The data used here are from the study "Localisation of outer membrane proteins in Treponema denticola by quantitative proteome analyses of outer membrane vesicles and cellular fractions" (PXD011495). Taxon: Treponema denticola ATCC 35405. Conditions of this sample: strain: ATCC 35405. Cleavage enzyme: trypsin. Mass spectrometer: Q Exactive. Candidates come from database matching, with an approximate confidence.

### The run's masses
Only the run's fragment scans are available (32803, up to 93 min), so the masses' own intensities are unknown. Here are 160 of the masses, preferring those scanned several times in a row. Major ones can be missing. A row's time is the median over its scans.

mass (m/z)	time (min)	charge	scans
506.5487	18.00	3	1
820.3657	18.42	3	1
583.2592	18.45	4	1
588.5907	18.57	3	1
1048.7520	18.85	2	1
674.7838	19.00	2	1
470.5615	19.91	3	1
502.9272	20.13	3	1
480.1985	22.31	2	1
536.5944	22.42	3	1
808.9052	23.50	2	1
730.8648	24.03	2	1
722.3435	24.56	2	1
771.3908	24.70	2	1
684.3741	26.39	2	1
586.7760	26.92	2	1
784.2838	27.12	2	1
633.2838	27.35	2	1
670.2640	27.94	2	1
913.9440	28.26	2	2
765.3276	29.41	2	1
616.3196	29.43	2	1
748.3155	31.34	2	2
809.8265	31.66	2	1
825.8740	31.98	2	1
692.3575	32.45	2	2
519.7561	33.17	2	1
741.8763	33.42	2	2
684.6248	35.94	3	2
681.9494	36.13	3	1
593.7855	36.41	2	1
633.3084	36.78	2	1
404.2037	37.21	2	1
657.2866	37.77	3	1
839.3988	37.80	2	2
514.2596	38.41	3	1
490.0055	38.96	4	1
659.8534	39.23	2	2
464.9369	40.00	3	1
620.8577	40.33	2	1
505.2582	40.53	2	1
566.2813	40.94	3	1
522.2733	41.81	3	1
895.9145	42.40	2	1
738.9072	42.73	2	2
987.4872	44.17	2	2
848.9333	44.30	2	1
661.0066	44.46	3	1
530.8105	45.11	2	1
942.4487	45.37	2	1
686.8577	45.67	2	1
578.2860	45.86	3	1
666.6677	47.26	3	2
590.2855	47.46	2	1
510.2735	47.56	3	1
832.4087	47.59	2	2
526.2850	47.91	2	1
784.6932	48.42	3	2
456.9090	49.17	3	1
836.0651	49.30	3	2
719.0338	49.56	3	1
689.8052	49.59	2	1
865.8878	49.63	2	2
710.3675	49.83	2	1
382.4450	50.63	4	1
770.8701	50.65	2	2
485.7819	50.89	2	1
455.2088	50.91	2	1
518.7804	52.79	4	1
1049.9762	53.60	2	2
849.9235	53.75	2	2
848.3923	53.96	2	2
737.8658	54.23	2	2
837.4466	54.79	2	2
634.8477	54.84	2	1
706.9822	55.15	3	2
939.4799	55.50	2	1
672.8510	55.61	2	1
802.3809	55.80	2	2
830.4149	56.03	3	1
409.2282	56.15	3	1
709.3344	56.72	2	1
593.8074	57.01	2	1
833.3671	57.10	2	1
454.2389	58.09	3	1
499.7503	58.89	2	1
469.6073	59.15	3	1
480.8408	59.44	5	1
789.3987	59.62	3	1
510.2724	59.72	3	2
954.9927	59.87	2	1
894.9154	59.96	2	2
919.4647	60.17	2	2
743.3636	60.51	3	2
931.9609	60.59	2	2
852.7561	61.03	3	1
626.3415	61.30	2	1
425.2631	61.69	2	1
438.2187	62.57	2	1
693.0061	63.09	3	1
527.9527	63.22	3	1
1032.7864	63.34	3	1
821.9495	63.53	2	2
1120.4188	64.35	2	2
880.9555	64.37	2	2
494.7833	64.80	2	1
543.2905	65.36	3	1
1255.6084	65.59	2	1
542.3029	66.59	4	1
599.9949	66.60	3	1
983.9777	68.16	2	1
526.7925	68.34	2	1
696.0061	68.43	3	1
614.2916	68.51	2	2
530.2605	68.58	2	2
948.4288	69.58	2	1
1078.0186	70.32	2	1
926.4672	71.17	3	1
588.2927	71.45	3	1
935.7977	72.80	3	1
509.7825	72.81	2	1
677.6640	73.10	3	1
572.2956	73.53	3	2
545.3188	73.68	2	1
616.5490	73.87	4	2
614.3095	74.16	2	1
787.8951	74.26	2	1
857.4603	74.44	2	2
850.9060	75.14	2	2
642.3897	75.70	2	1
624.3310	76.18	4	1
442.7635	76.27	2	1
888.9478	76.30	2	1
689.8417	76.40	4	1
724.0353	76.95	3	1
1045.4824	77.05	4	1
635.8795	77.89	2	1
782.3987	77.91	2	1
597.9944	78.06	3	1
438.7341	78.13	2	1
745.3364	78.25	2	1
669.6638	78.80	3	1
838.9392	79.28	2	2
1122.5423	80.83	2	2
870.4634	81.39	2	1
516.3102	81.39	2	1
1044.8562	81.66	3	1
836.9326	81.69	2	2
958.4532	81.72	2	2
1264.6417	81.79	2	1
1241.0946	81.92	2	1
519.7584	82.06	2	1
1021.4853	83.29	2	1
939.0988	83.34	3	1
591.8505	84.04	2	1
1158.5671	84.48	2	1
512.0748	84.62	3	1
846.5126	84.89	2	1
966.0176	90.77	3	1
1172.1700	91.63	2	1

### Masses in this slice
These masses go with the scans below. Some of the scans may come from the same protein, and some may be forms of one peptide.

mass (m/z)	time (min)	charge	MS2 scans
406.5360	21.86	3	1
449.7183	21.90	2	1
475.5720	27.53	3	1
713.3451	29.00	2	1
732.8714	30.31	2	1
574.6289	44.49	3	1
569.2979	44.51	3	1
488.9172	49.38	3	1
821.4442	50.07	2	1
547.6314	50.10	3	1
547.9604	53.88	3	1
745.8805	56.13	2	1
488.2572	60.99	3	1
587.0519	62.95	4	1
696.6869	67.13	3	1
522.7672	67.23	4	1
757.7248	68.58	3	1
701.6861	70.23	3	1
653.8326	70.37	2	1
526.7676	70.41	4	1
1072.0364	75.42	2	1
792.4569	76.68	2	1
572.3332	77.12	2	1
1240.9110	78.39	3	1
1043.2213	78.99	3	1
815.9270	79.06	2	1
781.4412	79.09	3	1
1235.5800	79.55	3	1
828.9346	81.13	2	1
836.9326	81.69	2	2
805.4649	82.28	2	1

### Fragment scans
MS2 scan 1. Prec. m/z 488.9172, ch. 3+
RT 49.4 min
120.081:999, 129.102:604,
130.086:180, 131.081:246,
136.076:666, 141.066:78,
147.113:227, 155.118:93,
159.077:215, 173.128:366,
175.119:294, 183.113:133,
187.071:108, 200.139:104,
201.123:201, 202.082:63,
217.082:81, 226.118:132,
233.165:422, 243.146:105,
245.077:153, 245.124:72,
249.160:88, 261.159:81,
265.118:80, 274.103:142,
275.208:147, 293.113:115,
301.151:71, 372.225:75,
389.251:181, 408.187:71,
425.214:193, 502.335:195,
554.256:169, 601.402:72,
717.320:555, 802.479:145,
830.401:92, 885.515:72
Match: LSADEM[Oxidation]SNVLNKK, probability 0.99
Ions assigned: 147.11 [y1+]; 275.21 [y2+]; 389.25 [y3+]; 502.34 [y4+]; 601.40 [y5+]; 802.48 [y7+]; 201.12 [b2+]; 129.10 [y1-H2O+]; 130.09 [y1-NH3+]; 372.23 [y3-NH3+]; 885.52 [y8-CH4SO+]; 183.11 [b2-H2O+]; 173.13 [a2+]; 274.10 [internal SAD]; 301.15 [internal SNV]
Probably mixed in: FLYEYSR (2+, m/z 489.24): 175.12 [y1+]; 261.16 [b2+]; 425.21 [y3+]; 554.26 [y4+]; 717.32 [y5+]; 830.40 [y6+]

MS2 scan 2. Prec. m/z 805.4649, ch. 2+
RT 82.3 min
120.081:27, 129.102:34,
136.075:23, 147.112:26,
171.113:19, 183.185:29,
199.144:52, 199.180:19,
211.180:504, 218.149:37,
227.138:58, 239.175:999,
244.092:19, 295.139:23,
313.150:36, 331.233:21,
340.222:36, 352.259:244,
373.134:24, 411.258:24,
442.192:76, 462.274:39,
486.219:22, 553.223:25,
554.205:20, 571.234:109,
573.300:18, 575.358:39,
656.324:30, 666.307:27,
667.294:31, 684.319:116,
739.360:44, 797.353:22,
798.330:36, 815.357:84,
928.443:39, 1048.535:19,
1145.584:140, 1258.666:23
Match: [Delta:H(2)C(2)]-VLIIPTNEELMIAK, probability 0.85
Ions assigned: 147.11 [y1+]; 218.15 [y2+]; 331.23 [y3+]; 462.27 [y4+]; 575.36 [y5+]; 1048.54 [y9+]; 1145.58 [y10+]; 573.30 [y10++]; 1258.67 [y11+]; 239.18 [b2+]; 352.26 [b3+]; 129.10 [y1-H2O+]; 211.18 [a2+]; 244.09 [internal NE]; 295.14 [internal PTN-H2O]; 313.15 [internal PTN]; 373.13 [internal NEE]; 442.19 [internal PTNE]; 486.22 [internal NEEL]; 571.23 [internal PTNEE]; 684.32 [internal PTNEEL]

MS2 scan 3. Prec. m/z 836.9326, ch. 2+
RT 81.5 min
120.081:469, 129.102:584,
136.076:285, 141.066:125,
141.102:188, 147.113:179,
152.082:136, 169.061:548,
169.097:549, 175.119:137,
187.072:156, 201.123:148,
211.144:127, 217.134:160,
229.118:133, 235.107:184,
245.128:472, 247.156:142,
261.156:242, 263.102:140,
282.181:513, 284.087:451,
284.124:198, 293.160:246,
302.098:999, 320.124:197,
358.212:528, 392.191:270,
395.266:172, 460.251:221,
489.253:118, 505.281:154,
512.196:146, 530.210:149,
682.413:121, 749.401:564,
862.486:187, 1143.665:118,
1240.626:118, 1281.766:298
Match: [Acetyl]-SGDLDPAILPFIMNK, probability 0.85
Ions assigned: 147.11 [y1+]; 261.16 [y2+]; 505.28 [y4+]; 749.40 [y6+]; 862.49 [y7+]; 1143.67 [y10+]; 187.07 [b2+]; 302.10 [b3+]; 530.21 [b5+]; 129.10 [y1-H2O+]; 169.06 [b2-H2O+]; 284.09 [b3-H2O+]; 512.20 [b5-H2O+]; 141.10 [internal PA-CO]; 169.10 [internal PA]; 201.12 [internal DL-CO]; 211.14 [internal LP]; 217.13 [internal PF-CO]; 229.12 [internal DL]; 245.13 [internal PF]; 282.18 [internal PAI]; 284.12 [internal DPA]; 358.21 [internal LPF]; 395.27 [internal PAIL]; 489.25 [internal PFIM]; 120.08 [immonium F]

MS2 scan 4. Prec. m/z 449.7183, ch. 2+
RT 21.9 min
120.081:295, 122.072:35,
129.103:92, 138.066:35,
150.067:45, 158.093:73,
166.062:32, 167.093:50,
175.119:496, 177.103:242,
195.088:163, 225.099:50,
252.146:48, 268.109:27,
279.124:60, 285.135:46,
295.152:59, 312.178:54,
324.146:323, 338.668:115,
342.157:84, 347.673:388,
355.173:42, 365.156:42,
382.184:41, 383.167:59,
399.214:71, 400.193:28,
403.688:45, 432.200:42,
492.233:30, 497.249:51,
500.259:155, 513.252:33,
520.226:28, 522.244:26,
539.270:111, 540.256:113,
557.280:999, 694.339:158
Match: GFHGTSHR, probability 0.99
Ions assigned: 175.12 [y1+]; 312.18 [y2+]; 399.21 [y3+]; 500.26 [y4+]; 557.28 [y5+]; 694.34 [y6+]; 347.67 [y6++]; 342.16 [b3+]; 158.09 [y1-NH3+]; 295.15 [y2-NH3+]; 382.18 [y3-NH3+]; 539.27 [y5-H2O+]; 540.26 [y5-NH3+]; 338.67 [y6-H2O++]; 324.15 [b3-H2O+]; 177.10 [a2+]; 167.09 [internal HG-CO]; 195.09 [internal HG]; 225.10 [internal SH]; 285.14 [internal FH]; 383.17 [internal HGTS]; 120.08 [immonium F]

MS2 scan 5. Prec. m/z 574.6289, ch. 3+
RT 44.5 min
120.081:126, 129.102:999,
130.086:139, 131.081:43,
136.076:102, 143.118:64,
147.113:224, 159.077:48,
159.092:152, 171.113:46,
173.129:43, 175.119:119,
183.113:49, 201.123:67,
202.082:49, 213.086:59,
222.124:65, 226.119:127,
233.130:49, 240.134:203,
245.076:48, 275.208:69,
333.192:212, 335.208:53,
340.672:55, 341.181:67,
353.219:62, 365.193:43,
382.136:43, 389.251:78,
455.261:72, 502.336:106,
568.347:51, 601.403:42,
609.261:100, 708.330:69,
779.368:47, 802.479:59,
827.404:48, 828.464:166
Relative to scan 1, this peptide measures about 257.14 Da heavier. Shared peaks include that scan's y1+, y2+, y3+, y4+, y5+ and y7+.
Match: EKLSADEM[Oxidation]SNVLNKK, probability 0.90
Ions assigned: 147.11 [y1+]; 275.21 [y2+]; 389.25 [y3+]; 502.34 [y4+]; 601.40 [y5+]; 802.48 [y7+]; 129.10 [y1-H2O+]; 130.09 [y1-NH3+]; 240.13 [b2-H2O+]; 353.22 [b3-H2O+]

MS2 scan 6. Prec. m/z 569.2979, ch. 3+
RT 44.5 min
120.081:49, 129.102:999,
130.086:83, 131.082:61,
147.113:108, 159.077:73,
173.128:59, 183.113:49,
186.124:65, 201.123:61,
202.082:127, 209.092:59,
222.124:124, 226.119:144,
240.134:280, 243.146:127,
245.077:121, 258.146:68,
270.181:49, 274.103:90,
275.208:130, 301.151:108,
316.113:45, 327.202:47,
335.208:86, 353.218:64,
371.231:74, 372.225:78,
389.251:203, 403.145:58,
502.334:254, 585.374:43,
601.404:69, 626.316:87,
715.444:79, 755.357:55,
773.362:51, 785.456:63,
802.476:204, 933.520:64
Against scan 5, this peptide measures about 15.99 Da lighter. Shared peaks include that scan's y1+, y2+, y3+, y4+, y5+ and y7+.
Match: EKLSADEMSNVLNKK, probability 0.99
Ions assigned: 147.11 [y1+]; 275.21 [y2+]; 389.25 [y3+]; 502.33 [y4+]; 601.40 [y5+]; 715.44 [y6+]; 802.48 [y7+]; 933.52 [y8+]; 258.15 [b2+]; 371.23 [b3+]; 773.36 [b7+]; 129.10 [y1-H2O+]; 130.09 [y1-NH3+]; 372.23 [y3-NH3+]; 785.46 [y7-NH3+]; 240.13 [b2-H2O+]; 353.22 [b3-H2O+]; 626.32 [b6-H2O+]; 755.36 [b7-H2O+]; 131.08 [internal SA-CO]; 159.08 [internal SA]; 173.13 [internal LS-CO]; 183.11 [internal LS-H2O]; 201.12 [internal LS]; 202.08 [internal SN]; 243.15 [internal NK]; 245.08 [internal DE]; 274.10 [internal SAD]; 301.15 [internal SNV]; 316.11 [internal ADE]; 327.20 [internal NVL]; 403.15 [internal SADE]

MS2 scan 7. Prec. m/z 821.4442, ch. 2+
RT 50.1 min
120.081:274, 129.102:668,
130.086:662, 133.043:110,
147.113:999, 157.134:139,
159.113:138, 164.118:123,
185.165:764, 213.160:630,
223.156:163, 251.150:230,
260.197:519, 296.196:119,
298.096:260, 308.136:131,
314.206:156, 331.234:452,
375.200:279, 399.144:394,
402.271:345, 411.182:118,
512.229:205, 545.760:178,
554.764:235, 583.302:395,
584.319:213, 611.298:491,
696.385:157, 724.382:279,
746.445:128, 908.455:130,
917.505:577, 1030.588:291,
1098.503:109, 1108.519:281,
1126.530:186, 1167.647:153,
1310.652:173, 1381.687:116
Match: VITC[Carbamidomethyl]HLGNGSSLAAIK selected as M+1, probability 0.99
Ions assigned: 147.11 [y1+]; 260.20 [y2+]; 331.23 [y3+]; 402.27 [y4+]; 746.45 [y8+]; 917.51 [y10+]; 1030.59 [y11+]; 1167.65 [y12+]; 213.16 [b2+]; 314.21 [b3+]; 611.30 [b5+]; 724.38 [b6+]; 1126.53 [b11+]; 1310.65 [b13+]; 1381.69 [b14+]; 129.10 [y1-H2O+]; 130.09 [y1-NH3+]; 296.20 [b3-H2O+]; 1108.52 [b11-H2O+]; 554.76 [b11-H2O++]; 185.17 [a2+]; 583.30 [a5+]; 696.39 [a6+]; 223.16 [internal HL-CO]; 251.15 [internal HL]; 298.10 [internal C[Carbamidomethyl]H]; 399.14 [internal TC[Carbamidomethyl]H]; 411.18 [internal C[Carbamidomethyl]HL]; 512.23 [internal ITC[Carbamidomethyl]H]; 133.04 [immonium C(cam)]

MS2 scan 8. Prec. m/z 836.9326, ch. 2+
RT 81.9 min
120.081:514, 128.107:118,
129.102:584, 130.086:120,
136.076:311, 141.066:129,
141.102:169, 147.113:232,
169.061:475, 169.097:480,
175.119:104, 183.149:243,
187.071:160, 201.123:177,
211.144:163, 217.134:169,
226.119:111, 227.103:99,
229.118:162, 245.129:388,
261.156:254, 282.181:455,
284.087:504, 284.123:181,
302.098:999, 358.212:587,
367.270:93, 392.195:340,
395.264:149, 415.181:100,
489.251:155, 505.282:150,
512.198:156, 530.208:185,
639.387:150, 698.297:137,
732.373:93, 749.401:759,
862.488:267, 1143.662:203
The same precursor as scan 3 and at about the same time. Recurring here: scan 3's b3+, b5+, y1+, y2+, y4+, y6+, y7+ and y10+.
Match: [Acetyl]-SGDLDPAILPFIMNK, probability 0.85
Ions assigned: 147.11 [y1+]; 261.16 [y2+]; 392.20 [y3+]; 505.28 [y4+]; 749.40 [y6+]; 862.49 [y7+]; 1143.66 [y10+]; 187.07 [b2+]; 302.10 [b3+]; 415.18 [b4+]; 530.21 [b5+]; 698.30 [b7+]; 129.10 [y1-H2O+]; 130.09 [y1-NH3+]; 732.37 [y6-NH3+]; 169.06 [b2-H2O+]; 284.09 [b3-H2O+]; 512.20 [b5-H2O+]; 141.10 [internal PA-CO]; 169.10 [internal PA]; 183.15 [internal LP-CO]; 201.12 [internal DL-CO]; 211.14 [internal LP]; 217.13 [internal PF-CO]; 229.12 [internal DL]; 245.13 [internal PF]; 282.18 [internal PAI]; 284.12 [internal DPA]; 358.21 [internal LPF]; 395.26 [internal PAIL]; 489.25 [internal PFIM]; 639.39 [internal PAILPF]; 120.08 [immonium F]

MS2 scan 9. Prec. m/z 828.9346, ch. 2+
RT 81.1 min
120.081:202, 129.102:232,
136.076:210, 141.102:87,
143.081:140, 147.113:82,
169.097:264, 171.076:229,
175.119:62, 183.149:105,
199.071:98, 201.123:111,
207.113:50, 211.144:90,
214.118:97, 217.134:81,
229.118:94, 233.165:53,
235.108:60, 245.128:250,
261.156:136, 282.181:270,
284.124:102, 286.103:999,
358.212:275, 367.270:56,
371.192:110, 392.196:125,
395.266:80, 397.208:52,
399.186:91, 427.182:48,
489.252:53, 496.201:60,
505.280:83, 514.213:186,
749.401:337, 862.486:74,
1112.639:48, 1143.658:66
Compared with scan 3, the neutral mass is about 16.00 Da lighter. Shared peaks include that scan's y1+, y2+, y4+, y6+, y7+ and y10+. Shifted by that mass: that scan's b2+ to 171.08, b3+ to 286.10, b5+ to 514.21.
Match: [Delta:H(2)C(2)]-SGDLDPAILPFIMNK, probability 0.85
Ions assigned: 147.11 [y1+]; 261.16 [y2+]; 392.20 [y3+]; 505.28 [y4+]; 749.40 [y6+]; 862.49 [y7+]; 1143.66 [y10+]; 171.08 [b2+]; 286.10 [b3+]; 399.19 [b4+]; 514.21 [b5+]; 129.10 [y1-H2O+]; 496.20 [b5-H2O+]; 143.08 [a2+]; 371.19 [a4+]; 141.10 [internal PA-CO]; 169.10 [internal PA]; 183.15 [internal LP-CO]; 201.12 [internal DL-CO]; 211.14 [internal LP]; 217.13 [internal PF-CO]; 229.12 [internal DL]; 245.13 [internal PF]; 282.18 [internal PAI]; 284.12 [internal DPA]; 358.21 [internal LPF]; 395.27 [internal PAIL]; 397.21 [internal LDPA]; 489.25 [internal PFIM]; 120.08 [immonium F]

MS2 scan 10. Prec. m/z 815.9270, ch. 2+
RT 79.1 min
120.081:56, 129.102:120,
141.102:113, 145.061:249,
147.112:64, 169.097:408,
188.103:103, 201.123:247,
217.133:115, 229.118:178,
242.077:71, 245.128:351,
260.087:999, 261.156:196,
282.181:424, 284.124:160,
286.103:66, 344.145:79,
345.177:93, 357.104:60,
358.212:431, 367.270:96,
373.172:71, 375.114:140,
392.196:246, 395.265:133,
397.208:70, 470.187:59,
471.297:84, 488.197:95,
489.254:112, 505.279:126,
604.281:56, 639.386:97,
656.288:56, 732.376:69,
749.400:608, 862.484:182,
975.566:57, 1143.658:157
Relative to scan 9, the neutral mass is about 26.02 Da lighter. Recurring here: that scan's y1+, y2+, y3+, y4+, y6+, y7+ and y10+. Moved by the same mass: scan 9's b2+ to 145.06, b3+ to 260.09, b4+ to 373.17, b5+ to 488.20.
Match: SGDLDPAILPFIMNK, probability 0.99
Ions assigned: 147.11 [y1+]; 261.16 [y2+]; 392.20 [y3+]; 505.28 [y4+]; 749.40 [y6+]; 862.48 [y7+]; 975.57 [y8+]; 1143.66 [y10+]; 145.06 [b2+]; 260.09 [b3+]; 373.17 [b4+]; 488.20 [b5+]; 656.29 [b7+]; 129.10 [y1-H2O+]; 732.38 [y6-NH3+]; 242.08 [b3-H2O+]; 470.19 [b5-H2O+]; 345.18 [a4+]; 141.10 [internal PA-CO]; 169.10 [internal PA]; 201.12 [internal DL-CO]; 217.13 [internal PF-CO]; 229.12 [internal DL]; 245.13 [internal PF]; 282.18 [internal PAI]; 284.12 [internal DPA]; 344.15 [internal DLD]; 358.21 [internal LPF]; 395.27 [internal PAIL]; 397.21 [internal LDPA]; 471.30 [internal ILPF]; 489.25 [internal PFIM]; 639.39 [internal PAILPF]; 120.08 [immonium F]

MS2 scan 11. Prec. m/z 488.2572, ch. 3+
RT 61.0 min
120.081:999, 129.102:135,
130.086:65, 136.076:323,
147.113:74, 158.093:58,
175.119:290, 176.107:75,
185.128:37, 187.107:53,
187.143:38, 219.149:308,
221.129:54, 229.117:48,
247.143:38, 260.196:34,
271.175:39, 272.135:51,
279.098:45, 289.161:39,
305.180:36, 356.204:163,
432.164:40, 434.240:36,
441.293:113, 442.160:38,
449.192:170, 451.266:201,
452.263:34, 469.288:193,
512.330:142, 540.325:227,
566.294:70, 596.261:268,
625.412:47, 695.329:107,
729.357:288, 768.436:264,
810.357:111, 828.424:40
Match: RAQLALDVFC[Carbamidomethyl]NR, probability 0.99
Ions assigned: 175.12 [y1+]; 289.16 [y2+]; 449.19 [y3+]; 596.26 [y4+]; 695.33 [y5+]; 810.36 [y6+]; 356.20 [b3+]; 469.29 [b4+]; 540.33 [b5+]; 768.44 [b7+]; 158.09 [y1-NH3+]; 272.14 [y2-NH3+]; 432.16 [y3-NH3+]; 452.26 [b4-NH3+]; 441.29 [a4+]; 512.33 [a5+]; 185.13 [internal LA]; 219.15 [internal VF-CO]; 229.12 [internal LD]; 247.14 [internal VF]; 120.08 [immonium F]

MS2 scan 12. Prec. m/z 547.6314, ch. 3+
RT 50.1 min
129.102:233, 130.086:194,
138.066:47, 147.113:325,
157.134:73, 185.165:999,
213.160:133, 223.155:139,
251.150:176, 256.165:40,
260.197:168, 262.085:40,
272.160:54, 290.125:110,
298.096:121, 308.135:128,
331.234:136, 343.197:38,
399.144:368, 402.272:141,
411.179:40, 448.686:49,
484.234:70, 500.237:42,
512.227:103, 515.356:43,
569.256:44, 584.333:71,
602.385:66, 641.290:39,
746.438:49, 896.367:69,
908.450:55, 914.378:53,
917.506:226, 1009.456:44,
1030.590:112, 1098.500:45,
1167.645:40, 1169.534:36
Match: VITC[Carbamidomethyl]HLGNGSSLAAIK, probability 0.99
Ions assigned: 147.11 [y1+]; 260.20 [y2+]; 331.23 [y3+]; 402.27 [y4+]; 515.36 [y5+]; 602.39 [y6+]; 746.44 [y8+]; 917.51 [y10+]; 1030.59 [y11+]; 1167.65 [y12+]; 584.33 [y12++]; 213.16 [b2+]; 129.10 [y1-H2O+]; 130.09 [y1-NH3+]; 185.17 [a2+]; 223.16 [internal HL-CO]; 251.15 [internal HL]; 256.17 [internal LAA]; 262.09 [internal TC[Carbamidomethyl]]; 272.16 [internal SLA]; 298.10 [internal C[Carbamidomethyl]H]; 343.20 [internal SLAA]; 399.14 [internal TC[Carbamidomethyl]H]; 411.18 [internal C[Carbamidomethyl]HL]; 512.23 [internal ITC[Carbamidomethyl]H]

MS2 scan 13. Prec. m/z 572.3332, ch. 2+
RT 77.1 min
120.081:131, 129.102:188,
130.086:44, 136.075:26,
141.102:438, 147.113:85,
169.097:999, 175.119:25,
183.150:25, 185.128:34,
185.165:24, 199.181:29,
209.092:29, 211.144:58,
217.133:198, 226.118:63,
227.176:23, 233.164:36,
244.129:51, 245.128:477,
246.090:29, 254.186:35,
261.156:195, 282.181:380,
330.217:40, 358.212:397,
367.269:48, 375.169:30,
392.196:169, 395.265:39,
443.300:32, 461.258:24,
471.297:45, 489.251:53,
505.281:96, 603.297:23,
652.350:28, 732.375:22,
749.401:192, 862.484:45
Compared with scan 10, this peptide measures about 487.19 Da lighter. The peaks in common include scan 10's y1+, y2+, y3+, y4+, y6+ and y7+. Moved by the same mass: scan 10's b7+ to 169.10 (b2+ here).
Match: PAILPFIMNK, probability 0.99
Ions assigned: 147.11 [y1+]; 261.16 [y2+]; 392.20 [y3+]; 505.28 [y4+]; 652.35 [y5+]; 749.40 [y6+]; 862.48 [y7+]; 169.10 [b2+]; 282.18 [b3+]; 395.27 [b4+]; 129.10 [y1-H2O+]; 130.09 [y1-NH3+]; 244.13 [y2-NH3+]; 375.17 [y3-NH3+]; 732.38 [y6-NH3+]; 141.10 [a2+]; 254.19 [a3+]; 367.27 [a4+]; 183.15 [internal LP-CO]; 185.13 [internal AI]; 199.18 [internal IL-CO]; 211.14 [internal LP]; 217.13 [internal PF-CO]; 227.18 [internal IL]; 245.13 [internal PF]; 246.09 [internal MN]; 358.21 [internal LPF]; 471.30 [internal ILPF]; 489.25 [internal PFIM]; 603.30 [internal PFIMN]; 120.08 [immonium F]

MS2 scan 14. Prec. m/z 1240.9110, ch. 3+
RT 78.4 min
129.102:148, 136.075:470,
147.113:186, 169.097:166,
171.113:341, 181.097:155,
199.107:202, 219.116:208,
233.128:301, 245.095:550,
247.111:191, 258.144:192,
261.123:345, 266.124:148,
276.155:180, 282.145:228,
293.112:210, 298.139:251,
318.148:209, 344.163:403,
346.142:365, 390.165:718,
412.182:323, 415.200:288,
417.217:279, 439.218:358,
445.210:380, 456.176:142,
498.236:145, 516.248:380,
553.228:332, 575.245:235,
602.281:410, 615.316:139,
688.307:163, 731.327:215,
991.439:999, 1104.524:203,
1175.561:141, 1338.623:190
Match: TPM[Oxidation]VAVFDTAFHQTMPAENYIYALPYEYYEK selected as M+2, probability 0.85
Ions assigned: 147.11 [y1+]; 276.16 [y2+]; 439.22 [y3+]; 602.28 [y4+]; 731.33 [y5+]; 991.44 [y7+]; 1104.52 [y8+]; 1175.56 [y9+]; 1338.62 [y10+]; 199.11 [b2+]; 346.14 [b3+]; 445.21 [b4+]; 516.25 [b5+]; 615.32 [b6+]; 129.10 [y1-H2O+]; 258.14 [y2-H2O+]; 181.10 [b2-H2O+]; 282.15 [b3-CH4SO+]; 498.24 [b5-H2O+]; 171.11 [a2+]; 318.15 [a3+]; 417.22 [a4+]; 169.10 [internal PA]; 219.12 [internal M[Oxidation]V-CO]; 233.13 [internal PY-CO]; 245.10 [internal PM[Oxidation]]; 247.11 [internal M[Oxidation]V]; 261.12 [internal PY]; 266.12 [internal HQ]; 293.11 [internal YE]; 298.14 [internal PAE]; 344.16 [internal PM[Oxidation]V]; 390.17 [internal PYE]; 412.18 [internal PAEN]; 415.20 [internal PM[Oxidation]VA]; 456.18 [internal YEY]; 553.23 [internal PYEY]; 575.25 [internal PAENY]; 136.08 [immonium Y]

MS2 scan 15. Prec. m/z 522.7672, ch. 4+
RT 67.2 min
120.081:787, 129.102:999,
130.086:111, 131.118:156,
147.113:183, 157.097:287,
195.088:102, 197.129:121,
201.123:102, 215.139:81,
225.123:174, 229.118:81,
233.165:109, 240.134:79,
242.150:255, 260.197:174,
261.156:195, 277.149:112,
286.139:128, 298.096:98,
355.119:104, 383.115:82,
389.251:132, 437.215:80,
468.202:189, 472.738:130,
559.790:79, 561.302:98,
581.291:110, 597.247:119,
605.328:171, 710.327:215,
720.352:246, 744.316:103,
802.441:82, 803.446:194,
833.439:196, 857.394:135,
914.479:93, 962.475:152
Match: IC[Carbamidomethyl]HGLEFLGVELDSEKNK, probability 0.99
Ions assigned: 147.11 [y1+]; 261.16 [y2+]; 389.25 [y3+]; 605.33 [y5+]; 720.35 [y6+]; 833.44 [y7+]; 962.48 [y8+]; 559.79 [y10++]; 468.20 [b4+]; 581.29 [b5+]; 710.33 [b6+]; 857.39 [b7+]; 129.10 [y1-H2O+]; 130.09 [y1-NH3+]; 472.74 [y8-H2O++]; 157.10 [internal GV]; 195.09 [internal HG]; 201.12 [internal VE-CO]; 229.12 [internal VE]; 286.14 [internal GVE]; 298.10 [internal C[Carbamidomethyl]H]; 355.12 [internal C[Carbamidomethyl]HG]; 437.22 [internal HGLE]; 120.08 [immonium F]

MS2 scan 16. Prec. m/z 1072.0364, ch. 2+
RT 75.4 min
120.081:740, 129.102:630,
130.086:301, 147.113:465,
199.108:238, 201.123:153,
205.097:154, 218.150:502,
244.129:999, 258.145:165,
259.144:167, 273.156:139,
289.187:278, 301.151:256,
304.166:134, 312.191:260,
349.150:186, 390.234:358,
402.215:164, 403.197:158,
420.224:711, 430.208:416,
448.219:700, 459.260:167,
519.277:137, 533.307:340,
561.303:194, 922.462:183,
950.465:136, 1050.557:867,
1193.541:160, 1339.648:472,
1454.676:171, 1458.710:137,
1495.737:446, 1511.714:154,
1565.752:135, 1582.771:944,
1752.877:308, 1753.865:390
Match: SGVFGISGVSSDFRDIETAAK, probability 0.99
Ions assigned: 147.11 [y1+]; 218.15 [y2+]; 289.19 [y3+]; 390.23 [y4+]; 519.28 [y5+]; 1050.56 [y9+]; 1339.65 [y12+]; 1495.74 [y14+]; 1582.77 [y15+]; 1752.88 [y17+]; 244.13 [b3+]; 448.22 [b5+]; 561.30 [b6+]; 1511.71 [b15+]; 129.10 [y1-H2O+]; 130.09 [y1-NH3+]; 201.12 [y2-NH3+]; 1565.75 [y15-NH3+]; 430.21 [b5-H2O+]; 420.22 [a5+]; 533.31 [a6+]; 205.10 [internal FG]; 258.15 [internal GIS]; 304.17 [internal GVF]; 120.08 [immonium F]

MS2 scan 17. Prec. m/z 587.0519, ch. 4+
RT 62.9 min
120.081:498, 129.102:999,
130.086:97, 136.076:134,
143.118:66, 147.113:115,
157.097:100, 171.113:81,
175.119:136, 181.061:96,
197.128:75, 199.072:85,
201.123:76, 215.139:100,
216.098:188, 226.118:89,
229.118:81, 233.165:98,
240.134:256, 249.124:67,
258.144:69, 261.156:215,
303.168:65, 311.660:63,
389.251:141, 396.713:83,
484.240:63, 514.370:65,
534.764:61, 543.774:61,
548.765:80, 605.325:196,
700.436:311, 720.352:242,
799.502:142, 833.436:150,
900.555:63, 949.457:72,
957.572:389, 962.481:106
Against scan 15, the neutral mass is about 257.14 Da heavier. Recurring here: scan 15's y1+, y2+, y3+, y5+, y6+, y7+ and y8+.
Match: EKIC[Carbamidomethyl]HGLEFLGVELDSEKNK, probability 0.90
Ions assigned: 147.11 [y1+]; 261.16 [y2+]; 389.25 [y3+]; 605.33 [y5+]; 303.17 [y5++]; 720.35 [y6+]; 833.44 [y7+]; 962.48 [y8+]; 258.14 [b2+]; 484.24 [b8++]; 129.10 [y1-H2O+]; 130.09 [y1-NH3+]; 240.13 [b2-H2O+]; 949.46 [b8-H2O+]; 548.77 [b9-H2O++]; 120.08 [immonium F]
Probably mixed in: SQGTVGELLLR (2+, m/z 586.84): 175.12 [y1+]; 216.10 [b2+]; 514.37 [y4+]; 700.44 [y6+]; 799.50 [y7+]; 900.56 [y8+]; 957.57 [y9+]

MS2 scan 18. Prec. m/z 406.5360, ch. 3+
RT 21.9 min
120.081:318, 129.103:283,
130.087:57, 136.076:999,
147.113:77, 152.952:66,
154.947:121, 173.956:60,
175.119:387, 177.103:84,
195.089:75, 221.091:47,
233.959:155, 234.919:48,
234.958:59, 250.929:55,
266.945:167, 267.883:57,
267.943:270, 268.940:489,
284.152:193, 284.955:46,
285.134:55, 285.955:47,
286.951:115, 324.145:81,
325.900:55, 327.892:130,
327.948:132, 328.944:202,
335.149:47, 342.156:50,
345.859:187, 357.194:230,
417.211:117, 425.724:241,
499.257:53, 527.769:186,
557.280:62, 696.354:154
Match: none found

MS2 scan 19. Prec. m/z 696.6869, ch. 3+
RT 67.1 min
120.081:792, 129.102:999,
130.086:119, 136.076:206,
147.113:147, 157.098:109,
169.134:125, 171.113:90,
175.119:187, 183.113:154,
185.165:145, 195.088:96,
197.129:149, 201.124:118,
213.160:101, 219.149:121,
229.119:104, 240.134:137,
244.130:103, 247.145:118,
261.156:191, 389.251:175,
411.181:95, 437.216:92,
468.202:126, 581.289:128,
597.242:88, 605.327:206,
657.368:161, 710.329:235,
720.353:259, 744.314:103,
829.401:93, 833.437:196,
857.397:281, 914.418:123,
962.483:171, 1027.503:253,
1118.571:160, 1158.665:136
The same neutral mass as scan 15, at another charge and at about the same time. The peaks in common include scan 15's b7+, y1+, y2+, y3+, y5+, y6+, y7+ and y8+.
Match: IC[Carbamidomethyl]HGLEFLGVELDSEKNK, probability 0.99
Ions assigned: 147.11 [y1+]; 261.16 [y2+]; 389.25 [y3+]; 605.33 [y5+]; 720.35 [y6+]; 833.44 [y7+]; 962.48 [y8+]; 1118.57 [y10+]; 411.18 [b3+]; 468.20 [b4+]; 581.29 [b5+]; 710.33 [b6+]; 857.40 [b7+]; 1027.50 [b9+]; 129.10 [y1-H2O+]; 130.09 [y1-NH3+]; 244.13 [y2-NH3+]; 829.40 [a7+]; 157.10 [internal GV]; 171.11 [internal GL]; 195.09 [internal HG]; 201.12 [internal VE-CO]; 229.12 [internal VE]; 437.22 [internal HGLE]; 120.08 [immonium F]

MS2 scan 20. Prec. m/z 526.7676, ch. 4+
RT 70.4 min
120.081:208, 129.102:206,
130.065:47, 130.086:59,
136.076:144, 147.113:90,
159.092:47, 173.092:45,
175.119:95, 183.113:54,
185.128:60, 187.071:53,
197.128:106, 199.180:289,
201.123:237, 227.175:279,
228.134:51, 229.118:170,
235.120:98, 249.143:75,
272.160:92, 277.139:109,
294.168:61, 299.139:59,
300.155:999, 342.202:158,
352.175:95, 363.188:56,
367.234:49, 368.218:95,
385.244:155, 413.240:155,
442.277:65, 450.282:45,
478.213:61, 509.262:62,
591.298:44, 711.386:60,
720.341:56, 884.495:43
Match: EKIC[Carbamidomethyl]HGLEFLGVELDSEK selected as M+1, probability 0.90
Ions assigned: 147.11 [y1+]; 363.19 [y3+]; 478.21 [y4+]; 591.30 [y5+]; 720.34 [y6+]; 129.10 [y1-H2O+]; 130.09 [y1-NH3+]; 173.09 [y3-H2O++]; 120.08 [immonium F]

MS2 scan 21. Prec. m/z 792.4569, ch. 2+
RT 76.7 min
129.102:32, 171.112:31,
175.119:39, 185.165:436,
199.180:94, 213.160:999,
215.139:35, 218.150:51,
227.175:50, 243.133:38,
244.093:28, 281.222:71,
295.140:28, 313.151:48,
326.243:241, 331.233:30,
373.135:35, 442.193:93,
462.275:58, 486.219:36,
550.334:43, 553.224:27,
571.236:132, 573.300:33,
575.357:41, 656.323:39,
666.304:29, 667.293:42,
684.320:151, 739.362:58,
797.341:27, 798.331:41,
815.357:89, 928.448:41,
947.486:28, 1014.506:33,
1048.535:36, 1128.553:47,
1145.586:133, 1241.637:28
Relative to scan 2, the neutral mass is about 26.02 Da lighter. Shared peaks include scan 2's y2+, y3+, y4+, y5+, y9+, y10+ and y10++. Moved by the same mass: that scan's b2+ to 213.16, b3+ to 326.24.
Match: VLIIPTNEELMIAK, probability 0.99
Ions assigned: 218.15 [y2+]; 331.23 [y3+]; 462.28 [y4+]; 575.36 [y5+]; 947.49 [y8+]; 1048.54 [y9+]; 1145.59 [y10+]; 573.30 [y10++]; 213.16 [b2+]; 326.24 [b3+]; 129.10 [y1-H2O+]; 1128.55 [y10-NH3+]; 1241.64 [y11-NH3+]; 185.17 [a2+]; 199.18 [internal LI-CO]; 215.14 [internal EL-CO]; 227.18 [internal LI]; 243.13 [internal EL]; 244.09 [internal NE]; 295.14 [internal PTN-H2O]; 313.15 [internal PTN]; 373.14 [internal NEE]; 442.19 [internal PTNE]; 486.22 [internal NEEL]; 571.24 [internal PTNEE]; 684.32 [internal PTNEEL]

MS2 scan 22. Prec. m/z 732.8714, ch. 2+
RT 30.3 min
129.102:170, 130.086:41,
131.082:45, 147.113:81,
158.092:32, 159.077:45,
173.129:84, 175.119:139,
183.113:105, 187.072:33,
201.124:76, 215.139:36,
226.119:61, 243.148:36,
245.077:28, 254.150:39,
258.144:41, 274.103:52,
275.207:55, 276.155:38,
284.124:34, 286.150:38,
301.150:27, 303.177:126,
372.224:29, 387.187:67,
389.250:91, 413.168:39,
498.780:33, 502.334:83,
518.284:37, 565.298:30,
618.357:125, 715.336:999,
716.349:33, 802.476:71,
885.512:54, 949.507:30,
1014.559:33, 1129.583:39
The same neutral mass as scan 1, at another charge, but 19 min earlier. The peaks in common include that scan's b2+, y1+, y2+, y3+, y4+ and y7+.
Match: LSADEM[Oxidation]SNVLNKK, probability 0.99
Ions assigned: 147.11 [y1+]; 275.21 [y2+]; 389.25 [y3+]; 502.33 [y4+]; 802.48 [y7+]; 949.51 [y8+]; 201.12 [b2+]; 387.19 [b4+]; 129.10 [y1-H2O+]; 130.09 [y1-NH3+]; 372.22 [y3-NH3+]; 885.51 [y8-CH4SO+]; 1014.56 [y9-CH4SO+]; 1129.58 [y10-CH4SO+]; 183.11 [b2-H2O+]; 254.15 [b3-H2O+]; 173.13 [a2+]; 274.10 [internal SAD]; 301.15 [internal SNV]

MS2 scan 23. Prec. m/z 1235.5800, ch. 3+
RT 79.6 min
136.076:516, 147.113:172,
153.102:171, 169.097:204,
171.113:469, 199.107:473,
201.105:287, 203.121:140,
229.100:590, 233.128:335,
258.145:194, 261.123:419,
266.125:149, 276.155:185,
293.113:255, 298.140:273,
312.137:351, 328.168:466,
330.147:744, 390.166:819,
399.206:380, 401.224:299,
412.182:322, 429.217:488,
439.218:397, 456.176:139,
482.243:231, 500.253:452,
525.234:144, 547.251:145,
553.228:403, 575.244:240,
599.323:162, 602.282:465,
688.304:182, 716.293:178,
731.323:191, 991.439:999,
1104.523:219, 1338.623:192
Match: TPMVAVFDTAFHQTMPAENYIYALPYEYYEK selected as M+2, probability 0.85
Ions assigned: 147.11 [y1+]; 276.16 [y2+]; 439.22 [y3+]; 602.28 [y4+]; 731.32 [y5+]; 991.44 [y7+]; 1104.52 [y8+]; 1338.62 [y10+]; 199.11 [b2+]; 330.15 [b3+]; 429.22 [b4+]; 500.25 [b5+]; 599.32 [b6+]; 258.15 [y2-H2O+]; 312.14 [b3-H2O+]; 482.24 [b5-H2O+]; 171.11 [a2+]; 401.22 [a4+]; 169.10 [internal PA]; 201.11 [internal PM-CO]; 229.10 [internal PM]; 233.13 [internal PY-CO]; 261.12 [internal PY]; 266.13 [internal HQ]; 293.11 [internal YE]; 298.14 [internal PAE]; 328.17 [internal PMV]; 390.17 [internal PYE]; 399.21 [internal PMVA]; 412.18 [internal PAEN]; 456.18 [internal YEY]; 553.23 [internal PYEY]; 575.24 [internal PAENY]; 716.29 [internal PYEYY]; 136.08 [immonium Y]

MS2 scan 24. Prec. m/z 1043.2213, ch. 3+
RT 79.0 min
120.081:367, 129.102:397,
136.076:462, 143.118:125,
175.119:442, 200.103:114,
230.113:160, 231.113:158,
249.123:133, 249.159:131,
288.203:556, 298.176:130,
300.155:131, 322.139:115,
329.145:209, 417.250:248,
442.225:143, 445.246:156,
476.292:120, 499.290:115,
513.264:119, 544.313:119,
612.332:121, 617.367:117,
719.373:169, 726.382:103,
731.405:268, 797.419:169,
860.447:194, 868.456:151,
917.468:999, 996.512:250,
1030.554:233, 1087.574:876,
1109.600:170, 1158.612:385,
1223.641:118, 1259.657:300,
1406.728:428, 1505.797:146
Match: KYIASYAAQLGGVDALVFTAGIGENSIELR selected as M+1, probability 0.99
Ions assigned: 175.12 [y1+]; 288.20 [y2+]; 417.25 [y3+]; 617.37 [y5+]; 731.41 [y6+]; 860.45 [y7+]; 917.47 [y8+]; 1030.55 [y9+]; 1087.57 [y10+]; 1158.61 [y11+]; 1259.66 [y12+]; 1406.73 [y13+]; 1505.80 [y14+]; 476.29 [b4+]; 726.38 [b6+]; 797.42 [b7+]; 868.46 [b8+]; 996.51 [b9+]; 1109.60 [b10+]; 1223.64 [b12+]; 719.37 [b14++]; 200.10 [internal AQ]; 230.11 [internal TAG]; 231.11 [internal FT-H2O]; 249.12 [internal FT]; 300.16 [internal DAL]; 322.14 [internal ASY]; 329.15 [internal GGVD]; 120.08 [immonium F]; 136.08 [immonium Y]

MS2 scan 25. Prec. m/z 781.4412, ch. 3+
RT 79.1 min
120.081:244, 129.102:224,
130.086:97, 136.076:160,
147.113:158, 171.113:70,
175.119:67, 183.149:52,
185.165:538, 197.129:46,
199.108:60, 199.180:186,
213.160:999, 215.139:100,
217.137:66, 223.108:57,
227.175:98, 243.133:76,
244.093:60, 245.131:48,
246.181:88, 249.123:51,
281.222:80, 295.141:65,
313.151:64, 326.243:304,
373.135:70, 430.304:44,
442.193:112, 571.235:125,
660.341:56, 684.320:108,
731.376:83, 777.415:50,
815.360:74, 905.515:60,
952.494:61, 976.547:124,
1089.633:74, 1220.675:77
Against scan 21, the neutral mass is about 758.40 Da heavier. Shared peaks include that scan's b2+ and b3+. Moved by the same mass, divided by the ion's charge: scan 21's y2+ to 976.55 (y9+ here), y3+ to 1089.63 (y10+ here), y4+ to 1220.68 (y11+ here), y10++ to 952.49 (y17++ here).
Match: VLIIPTNEELMIAKDTMALVK, probability 0.99
Ions assigned: 147.11 [y1+]; 246.18 [y2+]; 430.30 [y4+]; 777.42 [y7+]; 905.52 [y8+]; 976.55 [y9+]; 1089.63 [y10+]; 1220.68 [y11+]; 952.49 [y17++]; 213.16 [b2+]; 326.24 [b3+]; 129.10 [y1-H2O+]; 130.09 [y1-NH3+]; 185.17 [a2+]; 171.11 [internal PT-CO]; 199.11 [internal PT]; 199.18 [internal LI-CO]; 215.14 [internal EL-CO]; 217.14 [internal LM-CO]; 227.18 [internal LI]; 243.13 [internal EL]; 244.09 [internal NE]; 245.13 [internal LM]; 295.14 [internal PTN-H2O]; 313.15 [internal PTN]; 373.14 [internal NEE]; 442.19 [internal PTNE]; 571.24 [internal PTNEE]; 684.32 [internal PTNEEL]

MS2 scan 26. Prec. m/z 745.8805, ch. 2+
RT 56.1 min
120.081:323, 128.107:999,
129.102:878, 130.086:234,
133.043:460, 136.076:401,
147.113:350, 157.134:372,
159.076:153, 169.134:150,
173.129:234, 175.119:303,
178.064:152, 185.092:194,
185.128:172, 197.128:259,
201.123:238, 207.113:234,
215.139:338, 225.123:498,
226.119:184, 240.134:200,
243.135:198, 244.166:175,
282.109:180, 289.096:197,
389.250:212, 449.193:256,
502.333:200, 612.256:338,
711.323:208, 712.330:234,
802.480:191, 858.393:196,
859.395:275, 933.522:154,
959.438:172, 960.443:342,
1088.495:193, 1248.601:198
Relative to scan 1, this peptide measures about 26.02 Da heavier. The peaks in common include scan 1's y1+, y3+, y4+ and y7+.
Match: [Acetyl]-LSADEMSNVLNKK, probability 0.85
Ions assigned: 147.11 [y1+]; 389.25 [y3+]; 502.33 [y4+]; 802.48 [y7+]; 933.52 [y8+]; 1248.60 [y11+]; 243.14 [b2+]; 129.10 [y1-H2O+]; 130.09 [y1-NH3+]; 225.12 [b2-H2O+]; 128.11 [a1+]; 215.14 [a2+]

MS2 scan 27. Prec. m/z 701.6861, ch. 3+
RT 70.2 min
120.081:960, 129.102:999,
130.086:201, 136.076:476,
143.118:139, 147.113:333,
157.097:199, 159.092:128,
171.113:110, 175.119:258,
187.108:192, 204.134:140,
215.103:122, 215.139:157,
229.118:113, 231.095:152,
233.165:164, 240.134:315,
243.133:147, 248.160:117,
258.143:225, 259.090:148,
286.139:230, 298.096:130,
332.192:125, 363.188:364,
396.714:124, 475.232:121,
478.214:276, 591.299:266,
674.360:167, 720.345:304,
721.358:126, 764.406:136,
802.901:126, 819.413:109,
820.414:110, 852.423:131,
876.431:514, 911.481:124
Relative to scan 17, the neutral mass is about 242.14 Da lighter. Shared peaks include scan 17's b2+ and y1+. Shifted by that mass: scan 17's y5+ to 363.19 (y3+ here), y6+ to 478.21 (y4+ here), y7+ to 591.30 (y5+ here), y8+ to 720.35 (y6+ here).
Match: EKIC[Carbamidomethyl]HGLEFLGVELDSEK, probability 0.90
Ions assigned: 147.11 [y1+]; 363.19 [y3+]; 478.21 [y4+]; 591.30 [y5+]; 720.35 [y6+]; 819.41 [y7+]; 876.43 [y8+]; 258.14 [b2+]; 129.10 [y1-H2O+]; 130.09 [y1-NH3+]; 231.10 [y4-NH3++]; 240.13 [b2-H2O+]; 820.41 [b7-H2O+]; 475.23 [b8-H2O++]; 143.12 [internal GL-CO]; 157.10 [internal GV]; 171.11 [internal GL]; 215.14 [internal LE-CO]; 229.12 [internal VE]; 243.13 [internal LE]; 286.14 [internal GVE]; 298.10 [internal C[Carbamidomethyl]H]; 120.08 [immonium F]

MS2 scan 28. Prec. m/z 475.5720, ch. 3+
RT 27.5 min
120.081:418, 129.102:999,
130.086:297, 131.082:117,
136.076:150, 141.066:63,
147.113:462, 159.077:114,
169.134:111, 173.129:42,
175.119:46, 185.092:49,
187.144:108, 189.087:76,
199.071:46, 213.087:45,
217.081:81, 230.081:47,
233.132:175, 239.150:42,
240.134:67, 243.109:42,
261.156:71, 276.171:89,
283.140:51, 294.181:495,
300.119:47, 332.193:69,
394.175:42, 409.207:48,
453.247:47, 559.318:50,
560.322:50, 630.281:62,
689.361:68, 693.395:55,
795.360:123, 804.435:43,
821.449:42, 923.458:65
Match: ASETLKNNSADFK, probability 0.99
Ions assigned: 147.11 [y1+]; 294.18 [y2+]; 409.21 [y3+]; 795.36 [y7+]; 923.46 [y8+]; 159.08 [b2+]; 129.10 [y1-H2O+]; 130.09 [y1-NH3+]; 276.17 [y2-H2O+]; 141.07 [b2-H2O+]; 131.08 [a2+]; 189.09 [internal SE-CO]; 199.07 [internal SE-H2O]; 217.08 [internal SE]; 120.08 [immonium F]

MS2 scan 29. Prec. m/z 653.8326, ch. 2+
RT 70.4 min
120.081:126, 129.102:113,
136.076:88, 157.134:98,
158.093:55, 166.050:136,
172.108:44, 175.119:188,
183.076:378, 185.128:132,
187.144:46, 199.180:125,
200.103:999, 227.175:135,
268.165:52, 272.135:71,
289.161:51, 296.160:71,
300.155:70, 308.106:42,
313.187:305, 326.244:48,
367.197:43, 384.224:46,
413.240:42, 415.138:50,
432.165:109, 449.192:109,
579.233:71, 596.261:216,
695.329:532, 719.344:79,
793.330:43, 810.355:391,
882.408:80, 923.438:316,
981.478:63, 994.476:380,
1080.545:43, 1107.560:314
Compared with scan 11, this peptide measures about 156.10 Da lighter. The peaks in common include that scan's y1+, y2+, y3+, y4+, y5+ and y6+. Moved by the same mass: scan 11's b3+ to 200.10 (b2+ here), b4+ to 313.19 (b3+ here), b5+ to 384.22 (b4+ here).
Match: AQLALDVFC[Carbamidomethyl]NR, probability 0.99
Ions assigned: 175.12 [y1+]; 289.16 [y2+]; 449.19 [y3+]; 596.26 [y4+]; 695.33 [y5+]; 810.36 [y6+]; 923.44 [y7+]; 994.48 [y8+]; 1107.56 [y9+]; 200.10 [b2+]; 313.19 [b3+]; 384.22 [b4+]; 158.09 [y1-NH3+]; 272.14 [y2-NH3+]; 432.17 [y3-NH3+]; 579.23 [y4-NH3+]; 793.33 [y6-NH3+]; 183.08 [b2-NH3+]; 296.16 [b3-NH3+]; 367.20 [b4-NH3+]; 172.11 [a2+]; 157.13 [internal LA-CO]; 185.13 [internal LA]; 300.16 [internal ALD]; 308.11 [internal FC[Carbamidomethyl]]; 413.24 [internal LALD]; 120.08 [immonium F]

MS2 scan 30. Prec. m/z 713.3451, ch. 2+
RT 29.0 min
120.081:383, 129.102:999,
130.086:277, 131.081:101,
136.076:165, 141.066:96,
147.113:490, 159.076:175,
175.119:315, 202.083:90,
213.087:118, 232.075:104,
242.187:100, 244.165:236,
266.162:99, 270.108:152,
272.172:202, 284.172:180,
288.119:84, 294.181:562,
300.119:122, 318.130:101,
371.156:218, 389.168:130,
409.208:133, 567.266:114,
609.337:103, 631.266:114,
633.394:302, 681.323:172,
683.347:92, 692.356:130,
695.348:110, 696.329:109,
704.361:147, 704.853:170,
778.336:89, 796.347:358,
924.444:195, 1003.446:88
Relative to scan 28, this peptide measures about 0.98 Da heavier. Shared peaks include scan 28's b2+, y1+, y2+ and y3+. Shifted by that mass: scan 28's y7+ to 796.35, y8+ to 924.44.
Match: ASETLKN[Deamidated]NSADFK, probability 0.95
Ions assigned: 147.11 [y1+]; 294.18 [y2+]; 409.21 [y3+]; 681.32 [y6+]; 796.35 [y7+]; 924.44 [y8+]; 159.08 [b2+]; 288.12 [b3+]; 389.17 [b4+]; 129.10 [y1-H2O+]; 130.09 [y1-NH3+]; 778.34 [y7-H2O+]; 141.07 [b2-H2O+]; 270.11 [b3-H2O+]; 371.16 [b4-H2O+]; 131.08 [a2+]; 202.08 [internal NS]; 242.19 [internal LK]; 300.12 [internal SET-H2O]; 318.13 [internal SET]; 120.08 [immonium F]

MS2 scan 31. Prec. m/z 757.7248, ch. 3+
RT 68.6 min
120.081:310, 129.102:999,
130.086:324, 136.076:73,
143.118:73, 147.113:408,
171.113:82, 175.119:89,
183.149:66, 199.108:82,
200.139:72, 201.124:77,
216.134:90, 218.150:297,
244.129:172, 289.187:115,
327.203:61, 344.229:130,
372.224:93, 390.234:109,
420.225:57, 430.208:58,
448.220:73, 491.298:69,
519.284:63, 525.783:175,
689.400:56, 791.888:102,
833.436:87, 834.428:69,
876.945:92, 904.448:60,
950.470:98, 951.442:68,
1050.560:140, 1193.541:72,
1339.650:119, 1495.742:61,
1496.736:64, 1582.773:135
Relative to scan 16, the neutral mass is about 128.09 Da heavier. Recurring here: scan 16's y1+, y2+, y3+, y4+, y9+, y12+, y14+ and y15+. Shifted by that mass: scan 16's b3+ to 372.22 (b4+ here), b6+ to 689.40 (b7+ here).
Match: KSGVFGISGVSSDFRDIETAAK, probability 0.99
Ions assigned: 147.11 [y1+]; 218.15 [y2+]; 289.19 [y3+]; 390.23 [y4+]; 1050.56 [y9+]; 525.78 [y9++]; 1339.65 [y12+]; 1495.74 [y14+]; 1582.77 [y15+]; 791.89 [y15++]; 950.47 [y18++]; 216.13 [b2+]; 372.22 [b4+]; 689.40 [b7+]; 876.95 [b17++]; 129.10 [y1-H2O+]; 130.09 [y1-NH3+]; 200.14 [y2-H2O+]; 201.12 [y2-NH3+]; 199.11 [b2-NH3+]; 344.23 [a4+]; 143.12 [internal GI-CO]; 171.11 [internal GI]; 244.13 [internal SGV]; 120.08 [immonium F]; 1496.74 [y14+ M+1]

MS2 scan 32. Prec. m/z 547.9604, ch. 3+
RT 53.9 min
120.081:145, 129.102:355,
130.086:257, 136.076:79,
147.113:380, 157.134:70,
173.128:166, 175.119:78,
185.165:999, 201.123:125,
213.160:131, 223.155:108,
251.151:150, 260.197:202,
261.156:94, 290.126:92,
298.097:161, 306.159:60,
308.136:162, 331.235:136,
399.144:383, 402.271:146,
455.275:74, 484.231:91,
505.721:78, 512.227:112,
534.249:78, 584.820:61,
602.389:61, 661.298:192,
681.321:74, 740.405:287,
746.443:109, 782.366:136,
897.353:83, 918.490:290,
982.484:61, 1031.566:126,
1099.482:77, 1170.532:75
Relative to scan 12, the neutral mass is about 0.99 Da heavier. The peaks in common include scan 12's b2+, y1+, y2+, y3+, y4+, y6+ and y8+. Moved by the same mass, divided by the ion's charge: that scan's y10+ to 918.49, y11+ to 1031.57, y12++ to 584.82.
Match: VITC[Carbamidomethyl]HLGN[Deamidated]GSSLAAIK, probability 0.98
Ions assigned: 147.11 [y1+]; 260.20 [y2+]; 331.24 [y3+]; 402.27 [y4+]; 602.39 [y6+]; 746.44 [y8+]; 918.49 [y10+]; 1031.57 [y11+]; 584.82 [y12++]; 213.16 [b2+]; 129.10 [y1-H2O+]; 130.09 [y1-NH3+]; 512.23 [b10-NH3++]; 185.17 [a2+]; 173.13 [internal SL-CO]; 201.12 [internal SL]; 223.16 [internal HL-CO]; 251.15 [internal HL]; 298.10 [internal C[Carbamidomethyl]H]; 399.14 [internal TC[Carbamidomethyl]H]

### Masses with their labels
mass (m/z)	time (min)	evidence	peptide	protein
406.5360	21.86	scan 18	unknown	-
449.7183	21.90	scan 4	GFHGTSHR	ackA
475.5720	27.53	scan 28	ASETLKNNSADFK	ackA
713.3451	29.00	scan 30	ASETLKN[Deamidated]NSADFK	ackA
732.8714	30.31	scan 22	LSADEM[Oxidation]SNVLNKK	ackA
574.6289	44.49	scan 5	EKLSADEM[Oxidation]SNVLNKK	ackA
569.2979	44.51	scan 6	EKLSADEMSNVLNKK	ackA
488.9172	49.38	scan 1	LSADEM[Oxidation]SNVLNKK	ackA
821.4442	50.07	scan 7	VITC[Carbamidomethyl]HLGNGSSLAAIK selected as M+1	ackA
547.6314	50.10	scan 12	VITC[Carbamidomethyl]HLGNGSSLAAIK	ackA
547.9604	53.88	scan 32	VITC[Carbamidomethyl]HLGN[Deamidated]GSSLAAIK	ackA
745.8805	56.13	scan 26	[Acetyl]-LSADEMSNVLNKK	ackA
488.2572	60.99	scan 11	RAQLALDVFC[Carbamidomethyl]NR	ackA
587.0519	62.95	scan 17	EKIC[Carbamidomethyl]HGLEFLGVELDSEKNK	ackA
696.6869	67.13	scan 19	IC[Carbamidomethyl]HGLEFLGVELDSEKNK	ackA
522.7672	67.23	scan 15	IC[Carbamidomethyl]HGLEFLGVELDSEKNK	ackA
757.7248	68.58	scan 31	KSGVFGISGVSSDFRDIETAAK	ackA
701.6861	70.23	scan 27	EKIC[Carbamidomethyl]HGLEFLGVELDSEK	ackA
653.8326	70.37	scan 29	AQLALDVFC[Carbamidomethyl]NR	ackA
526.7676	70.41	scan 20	EKIC[Carbamidomethyl]HGLEFLGVELDSEK selected as M+1	ackA
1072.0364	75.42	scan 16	SGVFGISGVSSDFRDIETAAK	ackA
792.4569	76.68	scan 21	VLIIPTNEELMIAK	ackA
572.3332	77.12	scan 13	PAILPFIMNK	ackA
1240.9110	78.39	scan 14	TPM[Oxidation]VAVFDTAFHQTMPAENYIYALPYEYYEK selected as M+2	ackA
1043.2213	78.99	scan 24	KYIASYAAQLGGVDALVFTAGIGENSIELR selected as M+1	ackA
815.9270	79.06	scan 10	SGDLDPAILPFIMNK	ackA
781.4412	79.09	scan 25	VLIIPTNEELMIAKDTMALVK	ackA
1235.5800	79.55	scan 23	TPMVAVFDTAFHQTMPAENYIYALPYEYYEK selected as M+2	ackA
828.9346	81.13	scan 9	[Delta:H(2)C(2)]-SGDLDPAILPFIMNK	ackA
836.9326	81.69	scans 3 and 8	[Acetyl]-SGDLDPAILPFIMNK	ackA
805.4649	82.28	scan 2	[Delta:H(2)C(2)]-VLIIPTNEELMIAK	ackA

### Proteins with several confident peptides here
- Scans 1, 2, 3, 4, 5, 6, 7, 8, 9, 10, 11, 12, 13, 14, 15, 16, 17, 19, 20, 21, 22, 23, 24, 25, 26, 27, 28, 29, 30, 31 and 32: 18 peptides of Acetate kinase (ackA, Q73P66). These scans cover residues 141-171, 178-185, 191-219, 242-292, 297-308, 311-360 and 377-397 of its 397 residues.